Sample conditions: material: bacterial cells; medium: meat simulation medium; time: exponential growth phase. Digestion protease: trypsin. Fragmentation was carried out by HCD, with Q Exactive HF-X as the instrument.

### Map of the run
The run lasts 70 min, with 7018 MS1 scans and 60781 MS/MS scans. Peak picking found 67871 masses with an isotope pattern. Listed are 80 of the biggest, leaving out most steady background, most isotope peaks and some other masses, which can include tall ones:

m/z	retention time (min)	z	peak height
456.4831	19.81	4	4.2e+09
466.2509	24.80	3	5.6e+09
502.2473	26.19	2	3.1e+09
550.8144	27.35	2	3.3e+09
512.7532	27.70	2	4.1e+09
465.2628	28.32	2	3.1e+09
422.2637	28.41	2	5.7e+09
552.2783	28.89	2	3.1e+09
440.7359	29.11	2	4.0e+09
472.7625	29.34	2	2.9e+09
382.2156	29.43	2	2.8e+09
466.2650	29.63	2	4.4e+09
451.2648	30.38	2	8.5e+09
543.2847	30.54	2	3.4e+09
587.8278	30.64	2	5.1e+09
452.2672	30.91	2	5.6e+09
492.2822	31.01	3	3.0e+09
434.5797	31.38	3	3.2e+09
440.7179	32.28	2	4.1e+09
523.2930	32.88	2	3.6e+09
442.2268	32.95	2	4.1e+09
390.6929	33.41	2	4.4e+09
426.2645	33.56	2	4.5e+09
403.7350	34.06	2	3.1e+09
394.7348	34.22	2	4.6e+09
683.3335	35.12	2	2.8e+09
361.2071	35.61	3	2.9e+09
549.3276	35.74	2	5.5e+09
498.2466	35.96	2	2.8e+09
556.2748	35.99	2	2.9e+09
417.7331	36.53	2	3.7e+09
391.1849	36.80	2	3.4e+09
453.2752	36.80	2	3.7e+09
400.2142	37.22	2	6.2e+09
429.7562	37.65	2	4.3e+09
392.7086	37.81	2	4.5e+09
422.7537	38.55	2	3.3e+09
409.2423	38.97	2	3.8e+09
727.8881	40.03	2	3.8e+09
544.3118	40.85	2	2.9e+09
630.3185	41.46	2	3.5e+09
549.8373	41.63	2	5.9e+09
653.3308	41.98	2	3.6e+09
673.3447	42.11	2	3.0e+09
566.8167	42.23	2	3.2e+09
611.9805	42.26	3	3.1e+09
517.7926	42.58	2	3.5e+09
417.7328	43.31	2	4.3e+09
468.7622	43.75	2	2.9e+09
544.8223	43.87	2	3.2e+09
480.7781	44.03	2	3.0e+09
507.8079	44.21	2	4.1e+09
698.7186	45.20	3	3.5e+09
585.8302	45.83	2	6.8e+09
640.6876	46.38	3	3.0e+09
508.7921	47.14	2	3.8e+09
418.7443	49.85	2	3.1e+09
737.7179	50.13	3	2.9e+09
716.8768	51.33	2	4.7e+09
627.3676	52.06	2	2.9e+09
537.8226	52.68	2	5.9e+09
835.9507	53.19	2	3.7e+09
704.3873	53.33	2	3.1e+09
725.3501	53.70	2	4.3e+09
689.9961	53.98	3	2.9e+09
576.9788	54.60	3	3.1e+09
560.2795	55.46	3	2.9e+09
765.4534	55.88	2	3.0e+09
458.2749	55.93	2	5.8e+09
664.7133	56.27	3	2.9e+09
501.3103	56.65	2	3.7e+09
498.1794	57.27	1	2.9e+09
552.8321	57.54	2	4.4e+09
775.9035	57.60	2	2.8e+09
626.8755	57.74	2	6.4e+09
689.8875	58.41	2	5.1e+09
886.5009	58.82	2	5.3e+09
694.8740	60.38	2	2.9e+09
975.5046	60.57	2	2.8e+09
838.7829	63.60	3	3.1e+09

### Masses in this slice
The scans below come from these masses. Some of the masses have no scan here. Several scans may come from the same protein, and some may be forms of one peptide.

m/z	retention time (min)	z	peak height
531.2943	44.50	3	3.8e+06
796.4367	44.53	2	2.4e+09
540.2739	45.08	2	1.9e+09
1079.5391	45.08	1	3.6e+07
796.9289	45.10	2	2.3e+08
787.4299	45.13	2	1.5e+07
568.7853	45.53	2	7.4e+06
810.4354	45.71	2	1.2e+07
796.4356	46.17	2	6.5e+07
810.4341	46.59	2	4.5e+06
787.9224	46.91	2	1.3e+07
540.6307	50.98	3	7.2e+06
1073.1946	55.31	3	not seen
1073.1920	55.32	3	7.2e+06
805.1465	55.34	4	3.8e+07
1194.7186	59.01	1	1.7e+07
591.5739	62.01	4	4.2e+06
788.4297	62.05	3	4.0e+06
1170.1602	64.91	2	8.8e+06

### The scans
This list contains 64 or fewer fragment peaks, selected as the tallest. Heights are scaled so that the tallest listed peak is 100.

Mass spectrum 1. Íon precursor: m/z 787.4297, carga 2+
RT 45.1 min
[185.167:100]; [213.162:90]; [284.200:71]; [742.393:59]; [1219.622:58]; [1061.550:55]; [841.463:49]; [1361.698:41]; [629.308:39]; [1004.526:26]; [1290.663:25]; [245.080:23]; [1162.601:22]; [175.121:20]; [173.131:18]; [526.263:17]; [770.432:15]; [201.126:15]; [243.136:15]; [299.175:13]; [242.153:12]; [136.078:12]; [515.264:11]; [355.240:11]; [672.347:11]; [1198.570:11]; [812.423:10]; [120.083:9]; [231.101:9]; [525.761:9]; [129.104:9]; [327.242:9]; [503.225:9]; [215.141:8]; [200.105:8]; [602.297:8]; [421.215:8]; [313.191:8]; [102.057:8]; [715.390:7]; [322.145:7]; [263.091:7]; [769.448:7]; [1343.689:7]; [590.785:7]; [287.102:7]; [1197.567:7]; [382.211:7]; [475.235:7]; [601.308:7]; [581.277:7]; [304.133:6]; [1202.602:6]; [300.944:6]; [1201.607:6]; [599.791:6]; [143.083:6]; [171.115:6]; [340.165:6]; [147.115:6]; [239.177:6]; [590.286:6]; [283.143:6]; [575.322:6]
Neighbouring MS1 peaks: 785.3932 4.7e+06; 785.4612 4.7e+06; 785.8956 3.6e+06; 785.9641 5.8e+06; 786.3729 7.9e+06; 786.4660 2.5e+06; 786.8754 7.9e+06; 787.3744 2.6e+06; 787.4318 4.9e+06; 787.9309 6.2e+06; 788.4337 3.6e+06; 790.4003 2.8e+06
Possible peptides:
  IVAAGTGYVLNDGS(-h2o)VR: toss-up
  IVAAGTGYVLND(-h2o)GSVR: toss-up
From: Co-chaperonin GroES (groES, A0AB35G1H9)
Fragment ions under the best match:
m/z 136.078: immonium Y
m/z 143.083: internal AA
m/z 171.115: internal VA
m/z 175.121: y(1)
m/z 185.167: a(2)
m/z 200.105: internal AAG
m/z 213.162: b(2)
m/z 242.153: internal VAA
m/z 284.200: b(3)
m/z 287.102: internal NDG
m/z 299.175: internal VAAG
m/z 304.133: internal TGY-H2O
m/z 322.145: internal TGY
m/z 327.242: a(4)
m/z 355.240: b(4)
m/z 421.215: internal TGYV
m/z 515.264: y(5)
m/z 601.308: y(12)-H2O++
m/z 629.308: y(6)
m/z 672.347: y(14)-H2O++
m/z 715.390: b(8)-H2O
m/z 742.393: y(7)
m/z 841.463: y(8)
m/z 1004.526: y(9)
m/z 1061.550: y(10)
m/z 1162.601: y(11)
m/z 1201.607: y(12)-H2O
m/z 1202.602: y(12)-NH3
m/z 1219.622: y(12)
m/z 1290.663: y(13)
m/z 1343.689: y(14)-H2O
m/z 1361.698: y(14)

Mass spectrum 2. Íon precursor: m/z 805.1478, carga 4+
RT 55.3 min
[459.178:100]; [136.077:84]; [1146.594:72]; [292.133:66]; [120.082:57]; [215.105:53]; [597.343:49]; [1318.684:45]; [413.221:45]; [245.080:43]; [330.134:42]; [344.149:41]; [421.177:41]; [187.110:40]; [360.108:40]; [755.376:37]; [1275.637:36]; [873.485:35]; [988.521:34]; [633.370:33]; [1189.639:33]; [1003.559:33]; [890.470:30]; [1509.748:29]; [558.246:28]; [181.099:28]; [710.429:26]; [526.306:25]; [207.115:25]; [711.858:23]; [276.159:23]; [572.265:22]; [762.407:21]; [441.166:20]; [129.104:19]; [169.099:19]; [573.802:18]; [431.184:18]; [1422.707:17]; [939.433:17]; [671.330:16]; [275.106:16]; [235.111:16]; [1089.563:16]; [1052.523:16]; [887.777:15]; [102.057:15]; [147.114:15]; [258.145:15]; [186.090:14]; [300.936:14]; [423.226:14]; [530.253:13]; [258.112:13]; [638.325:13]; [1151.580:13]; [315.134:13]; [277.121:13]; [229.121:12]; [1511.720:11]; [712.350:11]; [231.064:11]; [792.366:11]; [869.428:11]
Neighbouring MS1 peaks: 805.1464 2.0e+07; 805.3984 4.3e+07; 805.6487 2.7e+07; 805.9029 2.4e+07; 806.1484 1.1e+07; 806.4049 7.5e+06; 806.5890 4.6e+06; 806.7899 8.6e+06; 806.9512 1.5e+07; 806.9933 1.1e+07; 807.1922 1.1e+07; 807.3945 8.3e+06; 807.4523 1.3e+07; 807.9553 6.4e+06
Possible peptides:
  VDDEVLFDKYAGQEVSFEGTDYLALHEK: near certain
From: Co-chaperonin GroES (groES, A0AB35G1H9)
Fragment ions:
m/z 102.057: immonium E
m/z 120.082: immonium F
m/z 129.104: y(1)-H2O
m/z 136.077: immonium Y
m/z 147.114: y(1)
m/z 186.090: internal GQ
m/z 187.110: a(2)
m/z 207.115: y(3)++
m/z 215.105: b(2)
m/z 229.121: internal EV
m/z 231.064: internal DD
m/z 235.111: internal YA
m/z 245.080: internal DE
m/z 258.112: internal QE
m/z 258.145: y(2)-H2O
m/z 276.159: y(2)
m/z 277.121: internal FE
m/z 315.134: internal GQE
m/z 330.134: b(3)
m/z 344.149: internal DEV
m/z 360.108: internal DDE
m/z 413.221: y(3)
m/z 431.184: a(4)
m/z 441.166: b(4)-H2O
m/z 459.178: b(4)
m/z 526.306: y(4)
m/z 530.253: a(5)
m/z 558.246: b(5)
m/z 573.802: y(10)++
m/z 597.343: y(5)
m/z 638.325: y(11)++
m/z 671.330: b(6)
m/z 710.429: y(6)
m/z 711.858: y(12)++
m/z 755.376: y(13)++
m/z 869.428: y(15)++
m/z 873.485: y(7)
m/z 988.521: y(8)
m/z 1089.563: y(9)
m/z 1146.594: y(10)
m/z 1275.637: y(11)
m/z 1422.707: y(12)
m/z 1509.748: y(13)
Apparently also in the isolation window: YQEWLQEPIFEK/2 at m/z 805.41, with b(2) 292.133, b(3) 421.177, y(3) 423.226, y(5) 633.370, y(7) 890.470, y(8) 1003.559, y(9) 1189.639, y(10) 1318.684

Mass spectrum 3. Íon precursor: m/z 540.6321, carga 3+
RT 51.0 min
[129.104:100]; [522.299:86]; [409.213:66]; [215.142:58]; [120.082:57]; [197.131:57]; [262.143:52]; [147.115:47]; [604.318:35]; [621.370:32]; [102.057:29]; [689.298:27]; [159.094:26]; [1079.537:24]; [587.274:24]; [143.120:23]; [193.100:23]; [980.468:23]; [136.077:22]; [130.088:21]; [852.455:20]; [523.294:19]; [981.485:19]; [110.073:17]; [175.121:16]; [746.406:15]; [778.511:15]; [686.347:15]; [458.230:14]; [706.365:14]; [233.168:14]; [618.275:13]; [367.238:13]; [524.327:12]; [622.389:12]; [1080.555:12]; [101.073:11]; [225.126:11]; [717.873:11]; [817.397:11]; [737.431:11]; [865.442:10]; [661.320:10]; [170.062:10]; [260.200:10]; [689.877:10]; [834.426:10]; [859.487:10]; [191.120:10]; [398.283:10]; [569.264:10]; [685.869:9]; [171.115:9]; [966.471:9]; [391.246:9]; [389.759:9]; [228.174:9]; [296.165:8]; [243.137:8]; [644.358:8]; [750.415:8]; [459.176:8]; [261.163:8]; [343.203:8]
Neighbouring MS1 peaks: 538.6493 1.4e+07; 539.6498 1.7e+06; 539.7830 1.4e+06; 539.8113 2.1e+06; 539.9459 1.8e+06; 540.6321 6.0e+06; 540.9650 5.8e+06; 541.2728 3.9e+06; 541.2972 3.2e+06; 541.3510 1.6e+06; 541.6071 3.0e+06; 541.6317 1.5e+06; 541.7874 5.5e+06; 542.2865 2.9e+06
Possible peptides:
  ELAVKVDDEVLFDK: near certain
From: Co-chaperonin GroES (groES, A0AB35G1H9)
Fragment ions:
m/z 102.057: a(1)
m/z 120.082: immonium F
m/z 129.104: y(1)-H2O
m/z 130.088: y(1)-NH3
m/z 143.120: internal AV-CO
m/z 147.115: y(1)
m/z 171.115: internal AV
m/z 215.142: a(2)
m/z 225.126: b(2)-H2O
m/z 228.174: internal VK
m/z 233.168: internal LF-CO
m/z 243.137: b(2)
m/z 261.163: internal LF
m/z 262.143: y(2)
m/z 296.165: b(3)-H2O
m/z 343.203: internal KVD
m/z 398.283: internal AVKV
m/z 409.213: y(3)
m/z 458.230: internal KVDD
m/z 459.176: internal VDDE
m/z 522.299: y(4)
m/z 604.318: y(10)++
m/z 621.370: y(5)
m/z 737.431: b(7)-H2O
m/z 750.415: y(6)
m/z 852.455: b(8)-H2O
m/z 865.442: y(7)
m/z 980.468: y(8)
m/z 1079.537: y(9)
Apparently also in the isolation window: HYGPYAVQWEMLK/3 at m/z 541.27, with y(2) 260.200, y(3) 391.246, b(5) 618.275, y(5) 706.365, y(6) 834.426

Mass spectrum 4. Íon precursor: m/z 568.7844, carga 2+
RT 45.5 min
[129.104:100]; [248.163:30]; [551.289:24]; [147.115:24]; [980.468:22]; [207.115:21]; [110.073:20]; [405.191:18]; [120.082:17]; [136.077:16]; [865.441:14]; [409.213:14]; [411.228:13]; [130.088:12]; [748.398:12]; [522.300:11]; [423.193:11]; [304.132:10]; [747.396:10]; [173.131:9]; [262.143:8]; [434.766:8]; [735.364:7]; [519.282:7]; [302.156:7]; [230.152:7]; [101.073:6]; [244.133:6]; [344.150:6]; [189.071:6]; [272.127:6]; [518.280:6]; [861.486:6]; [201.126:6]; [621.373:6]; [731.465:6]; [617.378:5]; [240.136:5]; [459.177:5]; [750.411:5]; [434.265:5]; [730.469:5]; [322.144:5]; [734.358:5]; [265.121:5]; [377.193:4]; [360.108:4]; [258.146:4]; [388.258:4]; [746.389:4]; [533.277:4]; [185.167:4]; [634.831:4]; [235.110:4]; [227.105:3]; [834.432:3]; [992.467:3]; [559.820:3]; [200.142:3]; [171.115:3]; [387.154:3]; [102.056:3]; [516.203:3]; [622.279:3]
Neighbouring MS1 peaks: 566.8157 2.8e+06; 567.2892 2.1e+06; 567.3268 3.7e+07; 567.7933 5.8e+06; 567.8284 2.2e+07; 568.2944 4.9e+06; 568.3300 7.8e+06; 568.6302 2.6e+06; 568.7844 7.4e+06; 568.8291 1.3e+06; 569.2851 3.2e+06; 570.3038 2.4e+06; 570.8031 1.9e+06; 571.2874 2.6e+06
Relative to scan 3, this peptide measures about 483.32 Da lighter. Shared peaks include scan 3's y(1), y(2), y(3), y(4), y(5), y(6), y(7) and y(8).
Possible peptides:
  (cam)-VDDEVLFDK: very likely
From: Co-chaperonin GroES (groES, A0AB35G1H9)
Fragment ions:
m/z 102.056: immonium E
m/z 120.082: immonium F
m/z 129.104: a(1)
m/z 130.088: y(1)-NH3
m/z 147.115: y(1)
m/z 244.133: a(2)
m/z 262.143: y(2)
m/z 272.127: b(2)
m/z 344.150: internal DEV
m/z 360.108: internal DDE
m/z 387.154: b(3)
m/z 409.213: y(3)
m/z 459.177: internal DDEV
m/z 516.203: b(4)
m/z 522.300: y(4)
m/z 621.373: y(5)
m/z 750.411: y(6)
m/z 865.441: y(7)
m/z 980.468: y(8)

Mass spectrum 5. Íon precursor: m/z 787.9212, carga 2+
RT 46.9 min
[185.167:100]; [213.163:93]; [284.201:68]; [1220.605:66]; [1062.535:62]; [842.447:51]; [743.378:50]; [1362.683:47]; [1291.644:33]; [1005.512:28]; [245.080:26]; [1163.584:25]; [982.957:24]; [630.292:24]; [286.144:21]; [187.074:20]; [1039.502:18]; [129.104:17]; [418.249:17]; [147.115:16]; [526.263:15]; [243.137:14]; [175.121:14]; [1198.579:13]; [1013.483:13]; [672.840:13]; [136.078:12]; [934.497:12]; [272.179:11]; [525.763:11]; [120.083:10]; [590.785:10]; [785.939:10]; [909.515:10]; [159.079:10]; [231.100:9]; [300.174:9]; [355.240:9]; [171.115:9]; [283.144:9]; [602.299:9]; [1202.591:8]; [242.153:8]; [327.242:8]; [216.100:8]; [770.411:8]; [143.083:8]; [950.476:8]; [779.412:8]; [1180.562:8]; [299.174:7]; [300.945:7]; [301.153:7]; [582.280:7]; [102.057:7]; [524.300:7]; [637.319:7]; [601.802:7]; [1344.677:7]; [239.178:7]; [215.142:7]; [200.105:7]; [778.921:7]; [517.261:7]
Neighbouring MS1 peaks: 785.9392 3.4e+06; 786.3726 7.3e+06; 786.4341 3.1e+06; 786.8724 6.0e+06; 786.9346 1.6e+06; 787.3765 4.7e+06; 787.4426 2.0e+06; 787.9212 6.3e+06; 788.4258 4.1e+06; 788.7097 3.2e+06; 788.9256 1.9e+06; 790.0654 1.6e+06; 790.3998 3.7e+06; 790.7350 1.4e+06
Possible peptides:
  IVAAGTGYVLN(-nh3)DGSVR: likely
From: Co-chaperonin GroES (groES, A0AB35G1H9), if the peptide is right
Fragment ions:
m/z 136.078: immonium Y
m/z 143.083: internal AA
m/z 159.079: internal GT
m/z 171.115: internal VA
m/z 175.121: y(1)
m/z 185.167: a(2)
m/z 200.105: internal AAG
m/z 213.163: b(2)
m/z 216.100: internal GTG
m/z 242.153: internal VAA
m/z 284.201: b(3)
m/z 299.174: internal VAAG
m/z 301.153: internal AAGT
m/z 327.242: a(4)
m/z 355.240: b(4)
m/z 418.249: y(4)
m/z 601.802: y(12)-H2O++
m/z 602.299: y(12)-NH3++
m/z 630.292: y(6)
m/z 637.319: y(13)-H2O++
m/z 672.840: y(14)-H2O++
m/z 743.378: y(7)
m/z 778.921: parent-H2O++
m/z 779.412: parent-NH3++
m/z 842.447: y(8)
m/z 1005.512: y(9)
m/z 1062.535: y(10)
m/z 1163.584: y(11)
m/z 1202.591: y(12)-H2O
m/z 1220.605: y(12)
m/z 1291.644: y(13)
m/z 1344.677: y(14)-H2O
m/z 1362.683: y(14)

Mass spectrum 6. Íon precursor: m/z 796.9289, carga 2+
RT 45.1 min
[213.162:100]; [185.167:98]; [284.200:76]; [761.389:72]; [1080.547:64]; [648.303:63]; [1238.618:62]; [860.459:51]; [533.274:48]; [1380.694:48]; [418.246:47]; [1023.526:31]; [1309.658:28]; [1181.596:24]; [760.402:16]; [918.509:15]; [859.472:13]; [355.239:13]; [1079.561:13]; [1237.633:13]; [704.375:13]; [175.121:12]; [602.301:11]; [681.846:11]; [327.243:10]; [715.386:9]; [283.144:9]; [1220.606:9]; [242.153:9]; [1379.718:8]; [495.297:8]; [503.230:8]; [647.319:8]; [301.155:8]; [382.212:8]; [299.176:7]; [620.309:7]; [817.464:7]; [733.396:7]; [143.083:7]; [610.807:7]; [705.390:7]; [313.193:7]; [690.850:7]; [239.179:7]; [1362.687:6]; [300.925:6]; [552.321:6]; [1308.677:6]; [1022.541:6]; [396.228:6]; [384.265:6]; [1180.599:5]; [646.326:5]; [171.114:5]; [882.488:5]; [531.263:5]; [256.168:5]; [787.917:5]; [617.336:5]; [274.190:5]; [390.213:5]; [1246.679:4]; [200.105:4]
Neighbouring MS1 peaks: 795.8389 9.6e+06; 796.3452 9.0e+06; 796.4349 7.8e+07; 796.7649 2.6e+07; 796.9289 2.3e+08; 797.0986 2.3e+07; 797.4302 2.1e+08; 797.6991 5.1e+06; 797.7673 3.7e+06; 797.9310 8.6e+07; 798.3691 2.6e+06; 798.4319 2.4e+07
Possible peptides:
  IVAAGTGYVLN(deam)DGSVR: near certain
From: Co-chaperonin GroES (groES, A0AB35G1H9)
Fragment ions:
m/z 143.083: internal AA
m/z 171.114: internal VA
m/z 175.121: y(1)
m/z 185.167: a(2)
m/z 200.105: internal AAG
m/z 213.162: b(2)
m/z 242.153: internal VAA
m/z 274.190: y(2)
m/z 284.200: b(3)
m/z 299.176: internal VAAG
m/z 301.155: internal AAGT
m/z 327.243: a(4)
m/z 355.239: b(4)
m/z 418.246: y(4)
m/z 495.297: b(6)-H2O
m/z 533.274: y(5)
m/z 552.321: b(7)-H2O
m/z 610.807: y(12)-H2O++
m/z 646.326: y(13)-H2O++
m/z 648.303: y(6)
m/z 681.846: y(14)-H2O++
m/z 690.850: y(14)++
m/z 715.386: b(8)-H2O
m/z 733.396: b(8)
m/z 761.389: y(7)
m/z 787.917: parent-H2O++
m/z 860.459: y(8)
m/z 1023.526: y(9)
m/z 1080.547: y(10)
m/z 1181.596: y(11)
m/z 1220.606: y(12)-H2O
m/z 1238.618: y(12)
m/z 1309.658: y(13)
m/z 1362.687: y(14)-H2O
m/z 1380.694: y(14)

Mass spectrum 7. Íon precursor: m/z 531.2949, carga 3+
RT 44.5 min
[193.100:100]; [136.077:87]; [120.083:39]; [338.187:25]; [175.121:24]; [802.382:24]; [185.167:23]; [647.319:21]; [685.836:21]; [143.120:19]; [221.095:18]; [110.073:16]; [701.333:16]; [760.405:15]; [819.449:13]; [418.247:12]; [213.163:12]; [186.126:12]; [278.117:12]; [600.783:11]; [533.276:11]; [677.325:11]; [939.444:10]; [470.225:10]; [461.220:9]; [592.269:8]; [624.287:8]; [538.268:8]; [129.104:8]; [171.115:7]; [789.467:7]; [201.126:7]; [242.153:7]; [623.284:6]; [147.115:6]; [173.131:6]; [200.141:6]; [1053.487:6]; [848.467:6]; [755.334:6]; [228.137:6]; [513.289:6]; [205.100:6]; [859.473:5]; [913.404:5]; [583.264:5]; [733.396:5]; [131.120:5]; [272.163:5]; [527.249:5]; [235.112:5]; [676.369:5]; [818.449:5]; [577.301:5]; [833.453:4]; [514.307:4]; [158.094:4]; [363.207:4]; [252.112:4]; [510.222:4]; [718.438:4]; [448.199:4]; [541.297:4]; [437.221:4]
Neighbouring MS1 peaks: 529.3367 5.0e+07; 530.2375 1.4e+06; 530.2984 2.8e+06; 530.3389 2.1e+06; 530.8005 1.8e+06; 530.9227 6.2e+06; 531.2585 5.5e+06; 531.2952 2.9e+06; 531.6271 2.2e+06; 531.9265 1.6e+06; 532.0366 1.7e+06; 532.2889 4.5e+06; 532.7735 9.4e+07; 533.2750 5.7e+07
Compared with scan 6, the neutral mass is about 0.98 Da lighter. Recurring here: that scan's b(2), b(8), y(1), y(4) and y(5). Shifted by that mass: that scan's y(6) to 647.319, y(7) to 760.405, y(8) to 859.473.
Possible peptides:
  IVAAGTGYVLNDGSVR: very likely
From: Co-chaperonin GroES (groES, A0AB35G1H9)
Fragment ions:
m/z 136.077: immonium Y
m/z 158.094: y(1)-NH3
m/z 175.121: y(1)
m/z 185.167: a(2)
m/z 213.163: b(2)
m/z 242.153: internal VAA
m/z 418.247: y(4)
m/z 533.276: y(5)
m/z 647.319: y(6)
m/z 733.396: b(8)
m/z 760.405: y(7)
m/z 859.473: y(8)

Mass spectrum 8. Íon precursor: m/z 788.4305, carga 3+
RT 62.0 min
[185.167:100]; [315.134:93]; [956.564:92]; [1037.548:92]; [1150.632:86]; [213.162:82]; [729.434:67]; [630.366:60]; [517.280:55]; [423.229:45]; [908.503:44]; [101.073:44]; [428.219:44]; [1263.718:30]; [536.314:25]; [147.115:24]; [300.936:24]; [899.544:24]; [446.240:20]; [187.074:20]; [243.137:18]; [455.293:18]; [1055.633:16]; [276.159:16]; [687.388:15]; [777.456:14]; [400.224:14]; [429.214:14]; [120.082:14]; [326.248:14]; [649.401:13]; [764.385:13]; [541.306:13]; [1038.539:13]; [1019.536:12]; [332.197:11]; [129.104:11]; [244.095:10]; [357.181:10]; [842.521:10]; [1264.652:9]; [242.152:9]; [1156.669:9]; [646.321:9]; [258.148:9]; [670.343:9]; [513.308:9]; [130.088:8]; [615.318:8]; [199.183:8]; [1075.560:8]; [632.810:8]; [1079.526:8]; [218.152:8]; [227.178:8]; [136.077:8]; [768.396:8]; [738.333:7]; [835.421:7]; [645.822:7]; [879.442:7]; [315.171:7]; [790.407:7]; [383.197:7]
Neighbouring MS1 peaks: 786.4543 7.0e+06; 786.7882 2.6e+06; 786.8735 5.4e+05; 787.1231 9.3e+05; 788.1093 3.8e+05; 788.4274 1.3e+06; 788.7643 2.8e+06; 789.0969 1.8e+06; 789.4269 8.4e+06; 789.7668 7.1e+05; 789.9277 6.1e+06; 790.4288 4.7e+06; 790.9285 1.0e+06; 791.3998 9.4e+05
Possible peptides:
  VIIEVTEAAEQTVGGIVLANNAK plus an aluminium ion in place of three protons (+23.958 Da), site not determined: very likely
From: Co-chaperonin GroES (groES, A0AB35G1H9)
Fragment ions:
m/z 101.073: immonium Q
m/z 129.104: y(1)-H2O
m/z 130.088: y(1)-NH3
m/z 147.115: y(1)
m/z 185.167: a(2)
m/z 199.183: internal II-CO
m/z 213.162: b(2)
m/z 218.152: y(2)
m/z 227.178: internal II
m/z 243.137: internal IE
m/z 258.148: internal TVG
m/z 315.171: y(3)-NH3
m/z 326.248: b(3)
m/z 332.197: y(3)
m/z 429.214: y(4)-NH3
m/z 446.240: y(4)
m/z 455.293: b(4)
m/z 517.280: y(5)
m/z 630.366: y(6)
m/z 729.434: y(7)
m/z 790.407: b(7)-H2O
m/z 842.521: y(8)
m/z 899.544: y(9)
m/z 956.564: y(10)
m/z 1055.633: y(11)
m/z 1079.526: b(10)

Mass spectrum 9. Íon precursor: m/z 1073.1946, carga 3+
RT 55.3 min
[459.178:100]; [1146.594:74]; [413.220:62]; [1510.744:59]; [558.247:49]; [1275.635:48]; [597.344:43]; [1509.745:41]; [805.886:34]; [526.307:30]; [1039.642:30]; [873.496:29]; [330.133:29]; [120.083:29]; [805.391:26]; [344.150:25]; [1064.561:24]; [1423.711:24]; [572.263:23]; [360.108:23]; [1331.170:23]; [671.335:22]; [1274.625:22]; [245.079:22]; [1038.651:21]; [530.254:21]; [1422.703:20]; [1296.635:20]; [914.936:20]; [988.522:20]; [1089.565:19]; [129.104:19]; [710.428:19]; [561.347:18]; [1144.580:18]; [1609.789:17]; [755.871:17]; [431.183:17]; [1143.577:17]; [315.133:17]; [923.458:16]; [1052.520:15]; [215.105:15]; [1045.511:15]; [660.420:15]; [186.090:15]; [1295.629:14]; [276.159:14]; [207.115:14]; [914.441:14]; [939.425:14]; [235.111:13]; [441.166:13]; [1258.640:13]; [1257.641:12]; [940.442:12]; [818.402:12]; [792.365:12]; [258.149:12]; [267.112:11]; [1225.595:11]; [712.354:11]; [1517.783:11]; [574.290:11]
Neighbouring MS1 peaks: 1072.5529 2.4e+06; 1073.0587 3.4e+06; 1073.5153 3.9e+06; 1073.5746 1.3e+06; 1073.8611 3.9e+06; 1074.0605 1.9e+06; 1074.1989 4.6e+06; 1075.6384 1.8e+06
The same neutral mass as scan 2, at another charge and at about the same time. Recurring here: scan 2's y(6), y(7), y(8), y(9), y(10), y(11), y(12) and y(13).
Possible peptides:
  VDDEVLFDKYAGQEVSFEGTDYLALHEK: near certain
From: Co-chaperonin GroES (groES, A0AB35G1H9)
Fragment ions:
m/z 120.083: immonium F
m/z 129.104: y(1)-H2O
m/z 186.090: internal GQ
m/z 207.115: y(3)++
m/z 215.105: b(2)
m/z 235.111: internal YA
m/z 245.079: internal DE
m/z 258.149: y(2)-H2O
m/z 267.112: internal HE
m/z 276.159: y(2)
m/z 315.133: internal GQE
m/z 330.133: b(3)
m/z 344.150: internal DEV
m/z 360.108: internal DDE
m/z 413.220: y(3)
m/z 431.183: a(4)
m/z 441.166: b(4)-H2O
m/z 459.178: b(4)
m/z 526.307: y(4)
m/z 530.254: a(5)
m/z 558.247: b(5)
m/z 597.344: y(5)
m/z 671.335: b(6)
m/z 710.428: y(6)
m/z 805.391: b(14)++
m/z 805.886: b(14)++ isotope
m/z 818.402: b(7)
m/z 873.496: y(7)
m/z 988.522: y(8)
m/z 1089.565: y(9)
m/z 1146.594: y(10)
m/z 1275.635: y(11)
m/z 1295.629: b(11)
m/z 1296.635: b(11) isotope
m/z 1422.703: y(12)
m/z 1423.711: y(12) isotope
m/z 1509.745: y(13)
m/z 1510.744: y(13) isotope

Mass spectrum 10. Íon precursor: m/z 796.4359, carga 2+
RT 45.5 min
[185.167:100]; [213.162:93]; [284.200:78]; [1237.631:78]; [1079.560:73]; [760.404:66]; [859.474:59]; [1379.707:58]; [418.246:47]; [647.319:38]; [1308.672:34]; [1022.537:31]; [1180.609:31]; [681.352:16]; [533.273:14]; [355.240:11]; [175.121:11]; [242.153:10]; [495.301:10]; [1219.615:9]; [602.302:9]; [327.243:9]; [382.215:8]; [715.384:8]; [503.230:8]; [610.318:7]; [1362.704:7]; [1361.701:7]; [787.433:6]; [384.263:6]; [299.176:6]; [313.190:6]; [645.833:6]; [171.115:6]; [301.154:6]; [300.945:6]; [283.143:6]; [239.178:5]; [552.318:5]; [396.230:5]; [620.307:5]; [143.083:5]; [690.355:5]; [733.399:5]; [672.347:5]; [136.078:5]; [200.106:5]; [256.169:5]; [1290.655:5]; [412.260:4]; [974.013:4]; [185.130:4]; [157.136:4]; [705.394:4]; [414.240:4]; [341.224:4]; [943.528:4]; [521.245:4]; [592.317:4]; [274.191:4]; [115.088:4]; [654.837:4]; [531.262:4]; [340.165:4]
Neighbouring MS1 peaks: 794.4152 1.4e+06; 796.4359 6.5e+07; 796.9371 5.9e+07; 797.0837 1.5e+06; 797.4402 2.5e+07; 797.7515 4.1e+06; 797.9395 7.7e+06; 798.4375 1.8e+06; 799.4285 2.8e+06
The same neutral mass as scan 7, in a different charge state. The peaks in common include scan 7's b(2), b(8), y(1), y(4), y(5), y(6), y(7) and y(8).
Possible peptides:
  IVAAGTGYVLNDGSVR: near certain
From: Co-chaperonin GroES (groES, A0AB35G1H9)
Fragment ions:
m/z 115.088: internal AA-CO
m/z 136.078: immonium Y
m/z 143.083: internal AA
m/z 171.115: internal VA
m/z 175.121: y(1)
m/z 185.167: a(2)
m/z 200.106: internal AAG
m/z 213.162: b(2)
m/z 242.153: internal VAA
m/z 274.191: y(2)
m/z 284.200: b(3)
m/z 299.176: internal VAAG
m/z 301.154: internal AAGT
m/z 327.243: a(4)
m/z 355.240: b(4)
m/z 384.263: a(5)
m/z 412.260: b(5)
m/z 418.246: y(4)
m/z 495.301: b(6)-H2O
m/z 533.273: y(5)
m/z 552.318: b(7)-H2O
m/z 610.318: y(12)-H2O++
m/z 645.833: y(13)-H2O++
m/z 647.319: y(6)
m/z 654.837: y(13)++
m/z 681.352: y(14)-H2O++
m/z 690.355: y(14)++
m/z 715.384: b(8)-H2O
m/z 733.399: b(8)
m/z 760.404: y(7)
m/z 787.433: parent-H2O++
m/z 859.474: y(8)
m/z 1022.537: y(9)
m/z 1079.560: y(10)
m/z 1180.609: y(11)
m/z 1219.615: y(12)-H2O
m/z 1237.631: y(12)
m/z 1290.655: y(13)-H2O
m/z 1308.672: y(13)
m/z 1361.701: y(14)-H2O
m/z 1362.704: y(14)-H2O isotope
m/z 1379.707: y(14)

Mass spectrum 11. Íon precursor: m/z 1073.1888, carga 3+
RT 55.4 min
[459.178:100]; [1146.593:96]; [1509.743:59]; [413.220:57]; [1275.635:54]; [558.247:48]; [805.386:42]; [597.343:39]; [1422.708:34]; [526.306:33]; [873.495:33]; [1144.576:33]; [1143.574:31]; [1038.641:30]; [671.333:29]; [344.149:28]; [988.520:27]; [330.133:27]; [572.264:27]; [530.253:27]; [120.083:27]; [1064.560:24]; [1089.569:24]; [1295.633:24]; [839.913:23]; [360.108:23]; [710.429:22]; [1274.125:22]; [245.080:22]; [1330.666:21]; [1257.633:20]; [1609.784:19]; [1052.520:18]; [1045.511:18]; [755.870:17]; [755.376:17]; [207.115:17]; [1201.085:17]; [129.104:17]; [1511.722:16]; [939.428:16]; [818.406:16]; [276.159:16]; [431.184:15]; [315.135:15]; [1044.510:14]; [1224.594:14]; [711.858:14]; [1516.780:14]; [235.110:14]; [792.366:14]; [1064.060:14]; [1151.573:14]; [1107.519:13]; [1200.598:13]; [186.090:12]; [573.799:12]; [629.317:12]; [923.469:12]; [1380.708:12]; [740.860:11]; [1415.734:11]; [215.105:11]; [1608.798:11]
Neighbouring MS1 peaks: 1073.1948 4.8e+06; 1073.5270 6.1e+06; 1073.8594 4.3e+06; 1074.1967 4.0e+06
The same precursor as scan 9 and at about the same time. Shared peaks include that scan's y(6), y(7), y(8), y(9), y(10), y(11), y(12) and y(13).
Possible peptides:
  VDDEVLFDKYAGQEVSFEGTDYLALHEK: near certain
From: Co-chaperonin GroES (groES, A0AB35G1H9)
Fragment ions:
m/z 120.083: immonium F
m/z 129.104: y(1)-H2O
m/z 186.090: internal GQ
m/z 207.115: y(3)++
m/z 215.105: b(2)
m/z 235.110: internal YA
m/z 245.080: internal DE
m/z 276.159: y(2)
m/z 315.135: internal GQE
m/z 330.133: b(3)
m/z 344.149: internal DEV
m/z 360.108: internal DDE
m/z 413.220: y(3)
m/z 431.184: a(4)
m/z 459.178: b(4)
m/z 526.306: y(4)
m/z 530.253: a(5)
m/z 558.247: b(5)
m/z 573.799: y(10)++
m/z 597.343: y(5)
m/z 629.317: y(11)-H2O++
m/z 671.333: b(6)
m/z 710.429: y(6)
m/z 711.858: y(12)++
m/z 740.860: b(13)++
m/z 755.376: y(13)++
m/z 805.386: b(14)++
m/z 818.406: b(7)
m/z 873.495: y(7)
m/z 988.520: y(8)
m/z 1044.510: b(9)-NH3
m/z 1045.511: b(9)-NH3 isotope
m/z 1089.569: y(9)
m/z 1146.593: y(10)
m/z 1224.594: b(10)
m/z 1257.633: y(11)-H2O
m/z 1274.125: y(22)++
m/z 1275.635: y(11)
m/z 1295.633: b(11)
m/z 1330.666: y(23)++
m/z 1422.708: y(12)
m/z 1509.743: y(13)
m/z 1608.798: y(14)

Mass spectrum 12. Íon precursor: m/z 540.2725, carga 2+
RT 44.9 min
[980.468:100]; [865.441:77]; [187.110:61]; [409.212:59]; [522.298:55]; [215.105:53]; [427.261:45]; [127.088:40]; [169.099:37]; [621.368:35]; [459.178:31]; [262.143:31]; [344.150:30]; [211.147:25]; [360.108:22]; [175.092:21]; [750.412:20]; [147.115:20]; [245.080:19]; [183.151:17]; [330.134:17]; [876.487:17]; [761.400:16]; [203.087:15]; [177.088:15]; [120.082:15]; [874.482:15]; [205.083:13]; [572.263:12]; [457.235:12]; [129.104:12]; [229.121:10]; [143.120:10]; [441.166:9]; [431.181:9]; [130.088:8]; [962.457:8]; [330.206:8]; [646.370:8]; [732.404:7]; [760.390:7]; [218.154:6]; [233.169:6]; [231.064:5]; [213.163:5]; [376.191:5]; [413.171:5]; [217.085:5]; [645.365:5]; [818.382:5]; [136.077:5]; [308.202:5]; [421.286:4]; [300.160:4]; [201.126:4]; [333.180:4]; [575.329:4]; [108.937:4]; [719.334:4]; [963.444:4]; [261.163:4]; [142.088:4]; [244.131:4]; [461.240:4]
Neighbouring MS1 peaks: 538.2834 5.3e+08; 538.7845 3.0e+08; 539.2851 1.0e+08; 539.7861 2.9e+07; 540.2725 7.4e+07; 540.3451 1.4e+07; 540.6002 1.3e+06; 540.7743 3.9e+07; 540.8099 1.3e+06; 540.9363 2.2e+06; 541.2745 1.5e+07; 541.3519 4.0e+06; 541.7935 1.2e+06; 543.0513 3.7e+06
Compared with scan 4, this peptide measures about 57.02 Da lighter. Recurring here: that scan's y(1), y(2), y(3), y(4), y(5), y(6), y(7) and y(8). Moved by the same mass: scan 4's b(2) to 215.105, b(3) to 330.134, b(4) to 459.178.
Possible peptides:
  VDDEVLFDK: near certain
From: Co-chaperonin GroES (groES, A0AB35G1H9)
Fragment ions:
m/z 120.082: immonium F
m/z 129.104: y(1)-H2O
m/z 130.088: y(1)-NH3
m/z 147.115: y(1)
m/z 187.110: a(2)
m/z 201.126: internal EV-CO
m/z 213.163: internal VL
m/z 215.105: b(2)
m/z 217.085: internal DE-CO
m/z 229.121: internal EV
m/z 231.064: internal DD
m/z 233.169: internal LF-CO
m/z 244.131: y(2)-H2O
m/z 245.080: internal DE
m/z 261.163: internal LF
m/z 262.143: y(2)
m/z 330.134: b(3)
m/z 344.150: internal DEV
m/z 360.108: internal DDE
m/z 376.191: internal LFD
m/z 409.212: y(3)
m/z 431.181: a(4)
m/z 441.166: b(4)-H2O
m/z 457.235: internal DEVL
m/z 459.178: b(4)
m/z 522.298: y(4)
m/z 621.368: y(5)
m/z 732.404: y(6)-H2O
m/z 750.412: y(6)
m/z 865.441: y(7)
m/z 962.457: y(8)-H2O
m/z 963.444: y(8)-NH3
m/z 980.468: y(8)

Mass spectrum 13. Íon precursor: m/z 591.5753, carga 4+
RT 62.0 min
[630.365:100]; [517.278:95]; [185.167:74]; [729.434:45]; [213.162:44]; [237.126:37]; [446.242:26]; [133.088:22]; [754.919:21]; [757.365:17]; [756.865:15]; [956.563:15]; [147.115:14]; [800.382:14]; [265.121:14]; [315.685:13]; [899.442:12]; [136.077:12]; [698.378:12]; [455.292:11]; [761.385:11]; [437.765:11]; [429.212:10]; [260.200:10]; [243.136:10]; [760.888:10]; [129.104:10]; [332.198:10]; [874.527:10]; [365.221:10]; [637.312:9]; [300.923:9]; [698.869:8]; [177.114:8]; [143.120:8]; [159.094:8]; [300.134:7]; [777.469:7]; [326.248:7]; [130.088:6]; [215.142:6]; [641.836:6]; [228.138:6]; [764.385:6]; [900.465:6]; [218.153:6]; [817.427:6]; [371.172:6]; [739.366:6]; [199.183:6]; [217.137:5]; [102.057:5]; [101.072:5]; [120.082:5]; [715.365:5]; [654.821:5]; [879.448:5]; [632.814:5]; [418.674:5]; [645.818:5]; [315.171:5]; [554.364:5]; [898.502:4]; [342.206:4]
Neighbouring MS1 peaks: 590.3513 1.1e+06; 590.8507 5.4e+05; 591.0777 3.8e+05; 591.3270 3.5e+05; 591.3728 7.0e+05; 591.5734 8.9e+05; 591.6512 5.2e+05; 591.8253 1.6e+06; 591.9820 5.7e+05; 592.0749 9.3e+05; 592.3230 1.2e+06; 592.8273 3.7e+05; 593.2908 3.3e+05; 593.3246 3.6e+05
The same neutral mass as scan 8, at another charge and at about the same time. Shared peaks include scan 8's y(1), y(2), y(3), y(4), y(5), y(6), y(7) and y(10).
Possible peptides:
  VIIEVTEAAEQTVGGIVLANNAK with an aluminium ion in place of three protons (+23.958 Da) (unlocalised): very likely
From: Co-chaperonin GroES (groES, A0AB35G1H9)
Fragment ions:
m/z 101.072: immonium Q
m/z 102.057: immonium E
m/z 129.104: y(1)-H2O
m/z 130.088: y(1)-NH3
m/z 147.115: y(1)
m/z 185.167: a(2)
m/z 213.162: b(2)
m/z 215.142: internal IE-CO
m/z 218.153: y(2)
m/z 228.138: internal GGI
m/z 243.136: internal IE
m/z 300.134: internal ANN
m/z 315.171: y(3)-NH3
m/z 315.685: y(6)++
m/z 326.248: b(3)
m/z 332.198: y(3)
m/z 342.206: internal IEV
m/z 365.221: y(7)++
m/z 371.172: internal ANNA
m/z 429.212: y(4)-NH3
m/z 446.242: y(4)
m/z 455.292: b(4)
m/z 517.278: y(5)
m/z 554.364: b(5)
m/z 630.365: y(6)
m/z 729.434: y(7)
m/z 879.448: b(8)
m/z 956.563: y(10)

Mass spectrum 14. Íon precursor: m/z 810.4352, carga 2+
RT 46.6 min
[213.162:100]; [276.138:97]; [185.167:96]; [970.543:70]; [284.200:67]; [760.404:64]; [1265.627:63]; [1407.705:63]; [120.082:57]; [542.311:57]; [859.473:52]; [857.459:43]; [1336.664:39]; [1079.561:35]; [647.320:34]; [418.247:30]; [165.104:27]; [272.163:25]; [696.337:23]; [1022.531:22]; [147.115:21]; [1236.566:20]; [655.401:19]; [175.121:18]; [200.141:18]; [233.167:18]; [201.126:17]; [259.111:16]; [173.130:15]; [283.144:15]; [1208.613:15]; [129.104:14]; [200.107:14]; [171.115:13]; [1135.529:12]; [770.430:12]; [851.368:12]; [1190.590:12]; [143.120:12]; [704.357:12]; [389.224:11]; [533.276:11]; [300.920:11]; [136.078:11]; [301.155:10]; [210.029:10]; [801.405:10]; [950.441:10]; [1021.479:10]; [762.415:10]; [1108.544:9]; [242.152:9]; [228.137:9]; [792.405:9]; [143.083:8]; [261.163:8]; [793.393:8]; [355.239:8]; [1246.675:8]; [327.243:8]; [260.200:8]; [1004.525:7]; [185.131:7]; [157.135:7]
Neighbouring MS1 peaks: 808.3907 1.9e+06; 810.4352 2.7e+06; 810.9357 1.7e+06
Relative to scan 7, this peptide measures about 27.99 Da heavier. Recurring here: that scan's b(2), y(1), y(4), y(5), y(6), y(7) and y(8).
Possible peptides:
  IVAAGT(fo)GYVLNDGSVR: very likely
From: Co-chaperonin GroES (groES, A0AB35G1H9)
Fragment ions:
m/z 136.078: immonium Y
m/z 143.083: internal AA
m/z 143.120: internal VA-CO
m/z 171.115: internal VA
m/z 175.121: y(1)
m/z 185.167: a(2)
m/z 200.107: internal AAG
m/z 200.141: internal LN-CO
m/z 213.162: b(2)
m/z 228.137: internal LN
m/z 242.152: internal VAA
m/z 284.200: b(3)
m/z 327.243: a(4)
m/z 355.239: b(4)
m/z 418.247: y(4)
m/z 533.276: y(5)
m/z 647.320: y(6)
m/z 704.357: y(14)++
m/z 760.404: y(7)
m/z 859.473: y(8)
m/z 1004.525: y(9)-H2O
m/z 1022.531: y(9)
m/z 1079.561: y(10)
m/z 1190.590: y(11)-H2O
m/z 1208.613: y(11)
m/z 1265.627: y(12)
m/z 1336.664: y(13)
m/z 1407.705: y(14)

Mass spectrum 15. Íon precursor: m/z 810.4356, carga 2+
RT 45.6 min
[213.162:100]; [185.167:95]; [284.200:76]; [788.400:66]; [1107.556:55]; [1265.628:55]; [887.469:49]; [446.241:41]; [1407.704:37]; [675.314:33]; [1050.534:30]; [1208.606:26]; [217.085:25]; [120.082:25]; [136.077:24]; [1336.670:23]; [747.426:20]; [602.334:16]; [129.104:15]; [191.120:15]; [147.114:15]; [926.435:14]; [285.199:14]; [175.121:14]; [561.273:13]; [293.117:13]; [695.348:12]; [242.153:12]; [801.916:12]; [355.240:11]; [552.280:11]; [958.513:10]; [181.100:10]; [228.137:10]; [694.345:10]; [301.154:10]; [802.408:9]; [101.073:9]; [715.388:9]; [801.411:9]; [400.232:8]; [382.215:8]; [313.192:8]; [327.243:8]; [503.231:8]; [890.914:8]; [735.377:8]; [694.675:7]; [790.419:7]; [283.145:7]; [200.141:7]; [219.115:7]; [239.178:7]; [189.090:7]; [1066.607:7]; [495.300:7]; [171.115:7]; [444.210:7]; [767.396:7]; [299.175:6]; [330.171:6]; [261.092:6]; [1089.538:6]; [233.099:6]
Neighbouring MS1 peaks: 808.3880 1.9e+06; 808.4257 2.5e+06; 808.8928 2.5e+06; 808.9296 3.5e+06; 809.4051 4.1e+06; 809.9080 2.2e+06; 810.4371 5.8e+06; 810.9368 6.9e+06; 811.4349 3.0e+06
Same precursor as scan 14. A modification may sit on another residue here, which would move the fragments between the two sites. Shared peaks include scan 14's b(2), b(3), b(4), y(1), y(11), y(12), y(13) and y(14).
Possible peptides:
  IVAAGTGYVLNDGS(fo)VR: very likely
From: Co-chaperonin GroES (groES, A0AB35G1H9)
Fragment ions:
m/z 136.077: immonium Y
m/z 171.115: internal VA
m/z 175.121: y(1)
m/z 185.167: a(2)
m/z 200.141: internal LN-CO
m/z 213.162: b(2)
m/z 228.137: internal LN
m/z 242.153: internal VAA
m/z 284.200: b(3)
m/z 299.175: internal VAAG
m/z 301.154: internal AAGT
m/z 327.243: a(4)
m/z 355.240: b(4)
m/z 446.241: y(4)
m/z 495.300: b(6)-H2O
m/z 561.273: y(5)
m/z 675.314: y(6)
m/z 695.348: y(14)-H2O++
m/z 715.388: b(8)-H2O
m/z 788.400: y(7)
m/z 801.916: parent-NH3++
m/z 887.469: y(8)
m/z 1050.534: y(9)
m/z 1089.538: y(10)-H2O
m/z 1107.556: y(10)
m/z 1208.606: y(11)
m/z 1265.628: y(12)
m/z 1336.670: y(13)
m/z 1407.704: y(14)

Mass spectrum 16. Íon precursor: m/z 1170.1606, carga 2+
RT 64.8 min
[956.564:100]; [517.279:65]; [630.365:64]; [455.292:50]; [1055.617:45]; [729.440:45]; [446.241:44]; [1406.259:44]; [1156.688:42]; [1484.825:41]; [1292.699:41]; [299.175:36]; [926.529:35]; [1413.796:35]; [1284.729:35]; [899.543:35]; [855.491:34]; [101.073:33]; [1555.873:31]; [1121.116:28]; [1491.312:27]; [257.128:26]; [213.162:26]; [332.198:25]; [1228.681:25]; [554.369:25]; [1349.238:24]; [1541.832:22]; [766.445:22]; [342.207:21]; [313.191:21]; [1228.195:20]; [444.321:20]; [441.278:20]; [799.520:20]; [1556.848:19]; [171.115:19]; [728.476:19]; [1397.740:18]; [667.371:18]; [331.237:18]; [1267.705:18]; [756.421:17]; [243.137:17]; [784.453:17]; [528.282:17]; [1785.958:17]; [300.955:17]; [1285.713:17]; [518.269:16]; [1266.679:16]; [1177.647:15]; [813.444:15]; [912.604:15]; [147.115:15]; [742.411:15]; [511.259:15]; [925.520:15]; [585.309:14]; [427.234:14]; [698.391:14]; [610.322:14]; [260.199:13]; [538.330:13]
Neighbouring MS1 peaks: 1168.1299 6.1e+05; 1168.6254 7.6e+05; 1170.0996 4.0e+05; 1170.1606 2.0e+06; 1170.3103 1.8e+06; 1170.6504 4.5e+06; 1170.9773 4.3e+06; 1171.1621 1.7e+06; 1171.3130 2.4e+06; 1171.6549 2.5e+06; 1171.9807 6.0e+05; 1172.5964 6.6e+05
Against scan 8, this peptide measures about 23.96 Da lighter. The peaks in common include scan 8's y(1), y(3), y(4), y(5), y(6), y(7), y(9) and y(10).
Possible peptides:
  VIIEVTEAAEQTVGGIVLANNAK: near certain
From: Co-chaperonin GroES (groES, A0AB35G1H9)
Fragment ions:
m/z 101.073: immonium Q
m/z 147.115: y(1)
m/z 171.115: internal GI
m/z 213.162: b(2)
m/z 243.137: internal IE
m/z 299.175: internal LAN
m/z 332.198: y(3)
m/z 342.207: internal IEV
m/z 446.241: y(4)
m/z 455.292: b(4)
m/z 517.279: y(5)
m/z 630.365: y(6)
m/z 698.391: y(14)-H2O++
m/z 729.440: y(7)
m/z 766.445: b(7)-H2O
m/z 784.453: b(7)
m/z 855.491: b(8)
m/z 899.543: y(9)
m/z 926.529: b(9)
m/z 956.564: y(10)
m/z 1156.688: y(12)
m/z 1266.679: b(12)-H2O
m/z 1267.705: y(13)-NH3
m/z 1413.796: y(14)
m/z 1484.825: y(15)
m/z 1555.873: y(16)
m/z 1785.958: y(18)

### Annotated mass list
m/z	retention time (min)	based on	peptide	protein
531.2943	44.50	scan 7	IVAAGTGYVLNDGSVR	groES
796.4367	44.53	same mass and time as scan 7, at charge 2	IVAAGTGYVLNDGSVR	groES
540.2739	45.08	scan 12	VDDEVLFDK	groES
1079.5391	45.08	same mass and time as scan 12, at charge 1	VDDEVLFDK	groES
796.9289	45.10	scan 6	IVAAGTGYVLN(deam)DGSVR	groES
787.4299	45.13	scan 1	IVAAGTGYVLNDGS(-h2o)VR (site uncertain)	groES
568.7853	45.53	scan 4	(cam)-VDDEVLFDK	groES
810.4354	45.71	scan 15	IVAAGTGYVLNDGS(fo)VR	groES
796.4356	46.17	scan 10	IVAAGTGYVLNDGSVR	groES
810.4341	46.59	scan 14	IVAAGT(fo)GYVLNDGSVR	groES
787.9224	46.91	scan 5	IVAAGTGYVLN(-nh3)DGSVR (uncertain)	groES, if the peptide is right
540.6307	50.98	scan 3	ELAVKVDDEVLFDK	groES
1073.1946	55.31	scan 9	VDDEVLFDKYAGQEVSFEGTDYLALHEK	groES
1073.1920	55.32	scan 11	VDDEVLFDKYAGQEVSFEGTDYLALHEK	groES
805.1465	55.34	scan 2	VDDEVLFDKYAGQEVSFEGTDYLALHEK	groES
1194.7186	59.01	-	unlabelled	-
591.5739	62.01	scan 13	VIIEVTEAAEQTVGGIVLANNAK and an aluminium ion in place of three protons (+23.958 Da), position not fixed by the fragments	groES
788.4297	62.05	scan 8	VIIEVTEAAEQTVGGIVLANNAK + an aluminium ion in place of three protons (+23.958 Da) (site open)	groES
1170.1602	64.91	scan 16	VIIEVTEAAEQTVGGIVLANNAK	groES

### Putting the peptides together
- Scans 1, 2, 3, 4, 6, 7, 8, 9, 10, 11, 12, 13, 14, 15 and 16: 5 peptides of Co-chaperonin GroES (groES, A0AB35G1H9). These scans cover residues 9-31 and 39-87 of its 94 residues. Scan 5 may belong here too.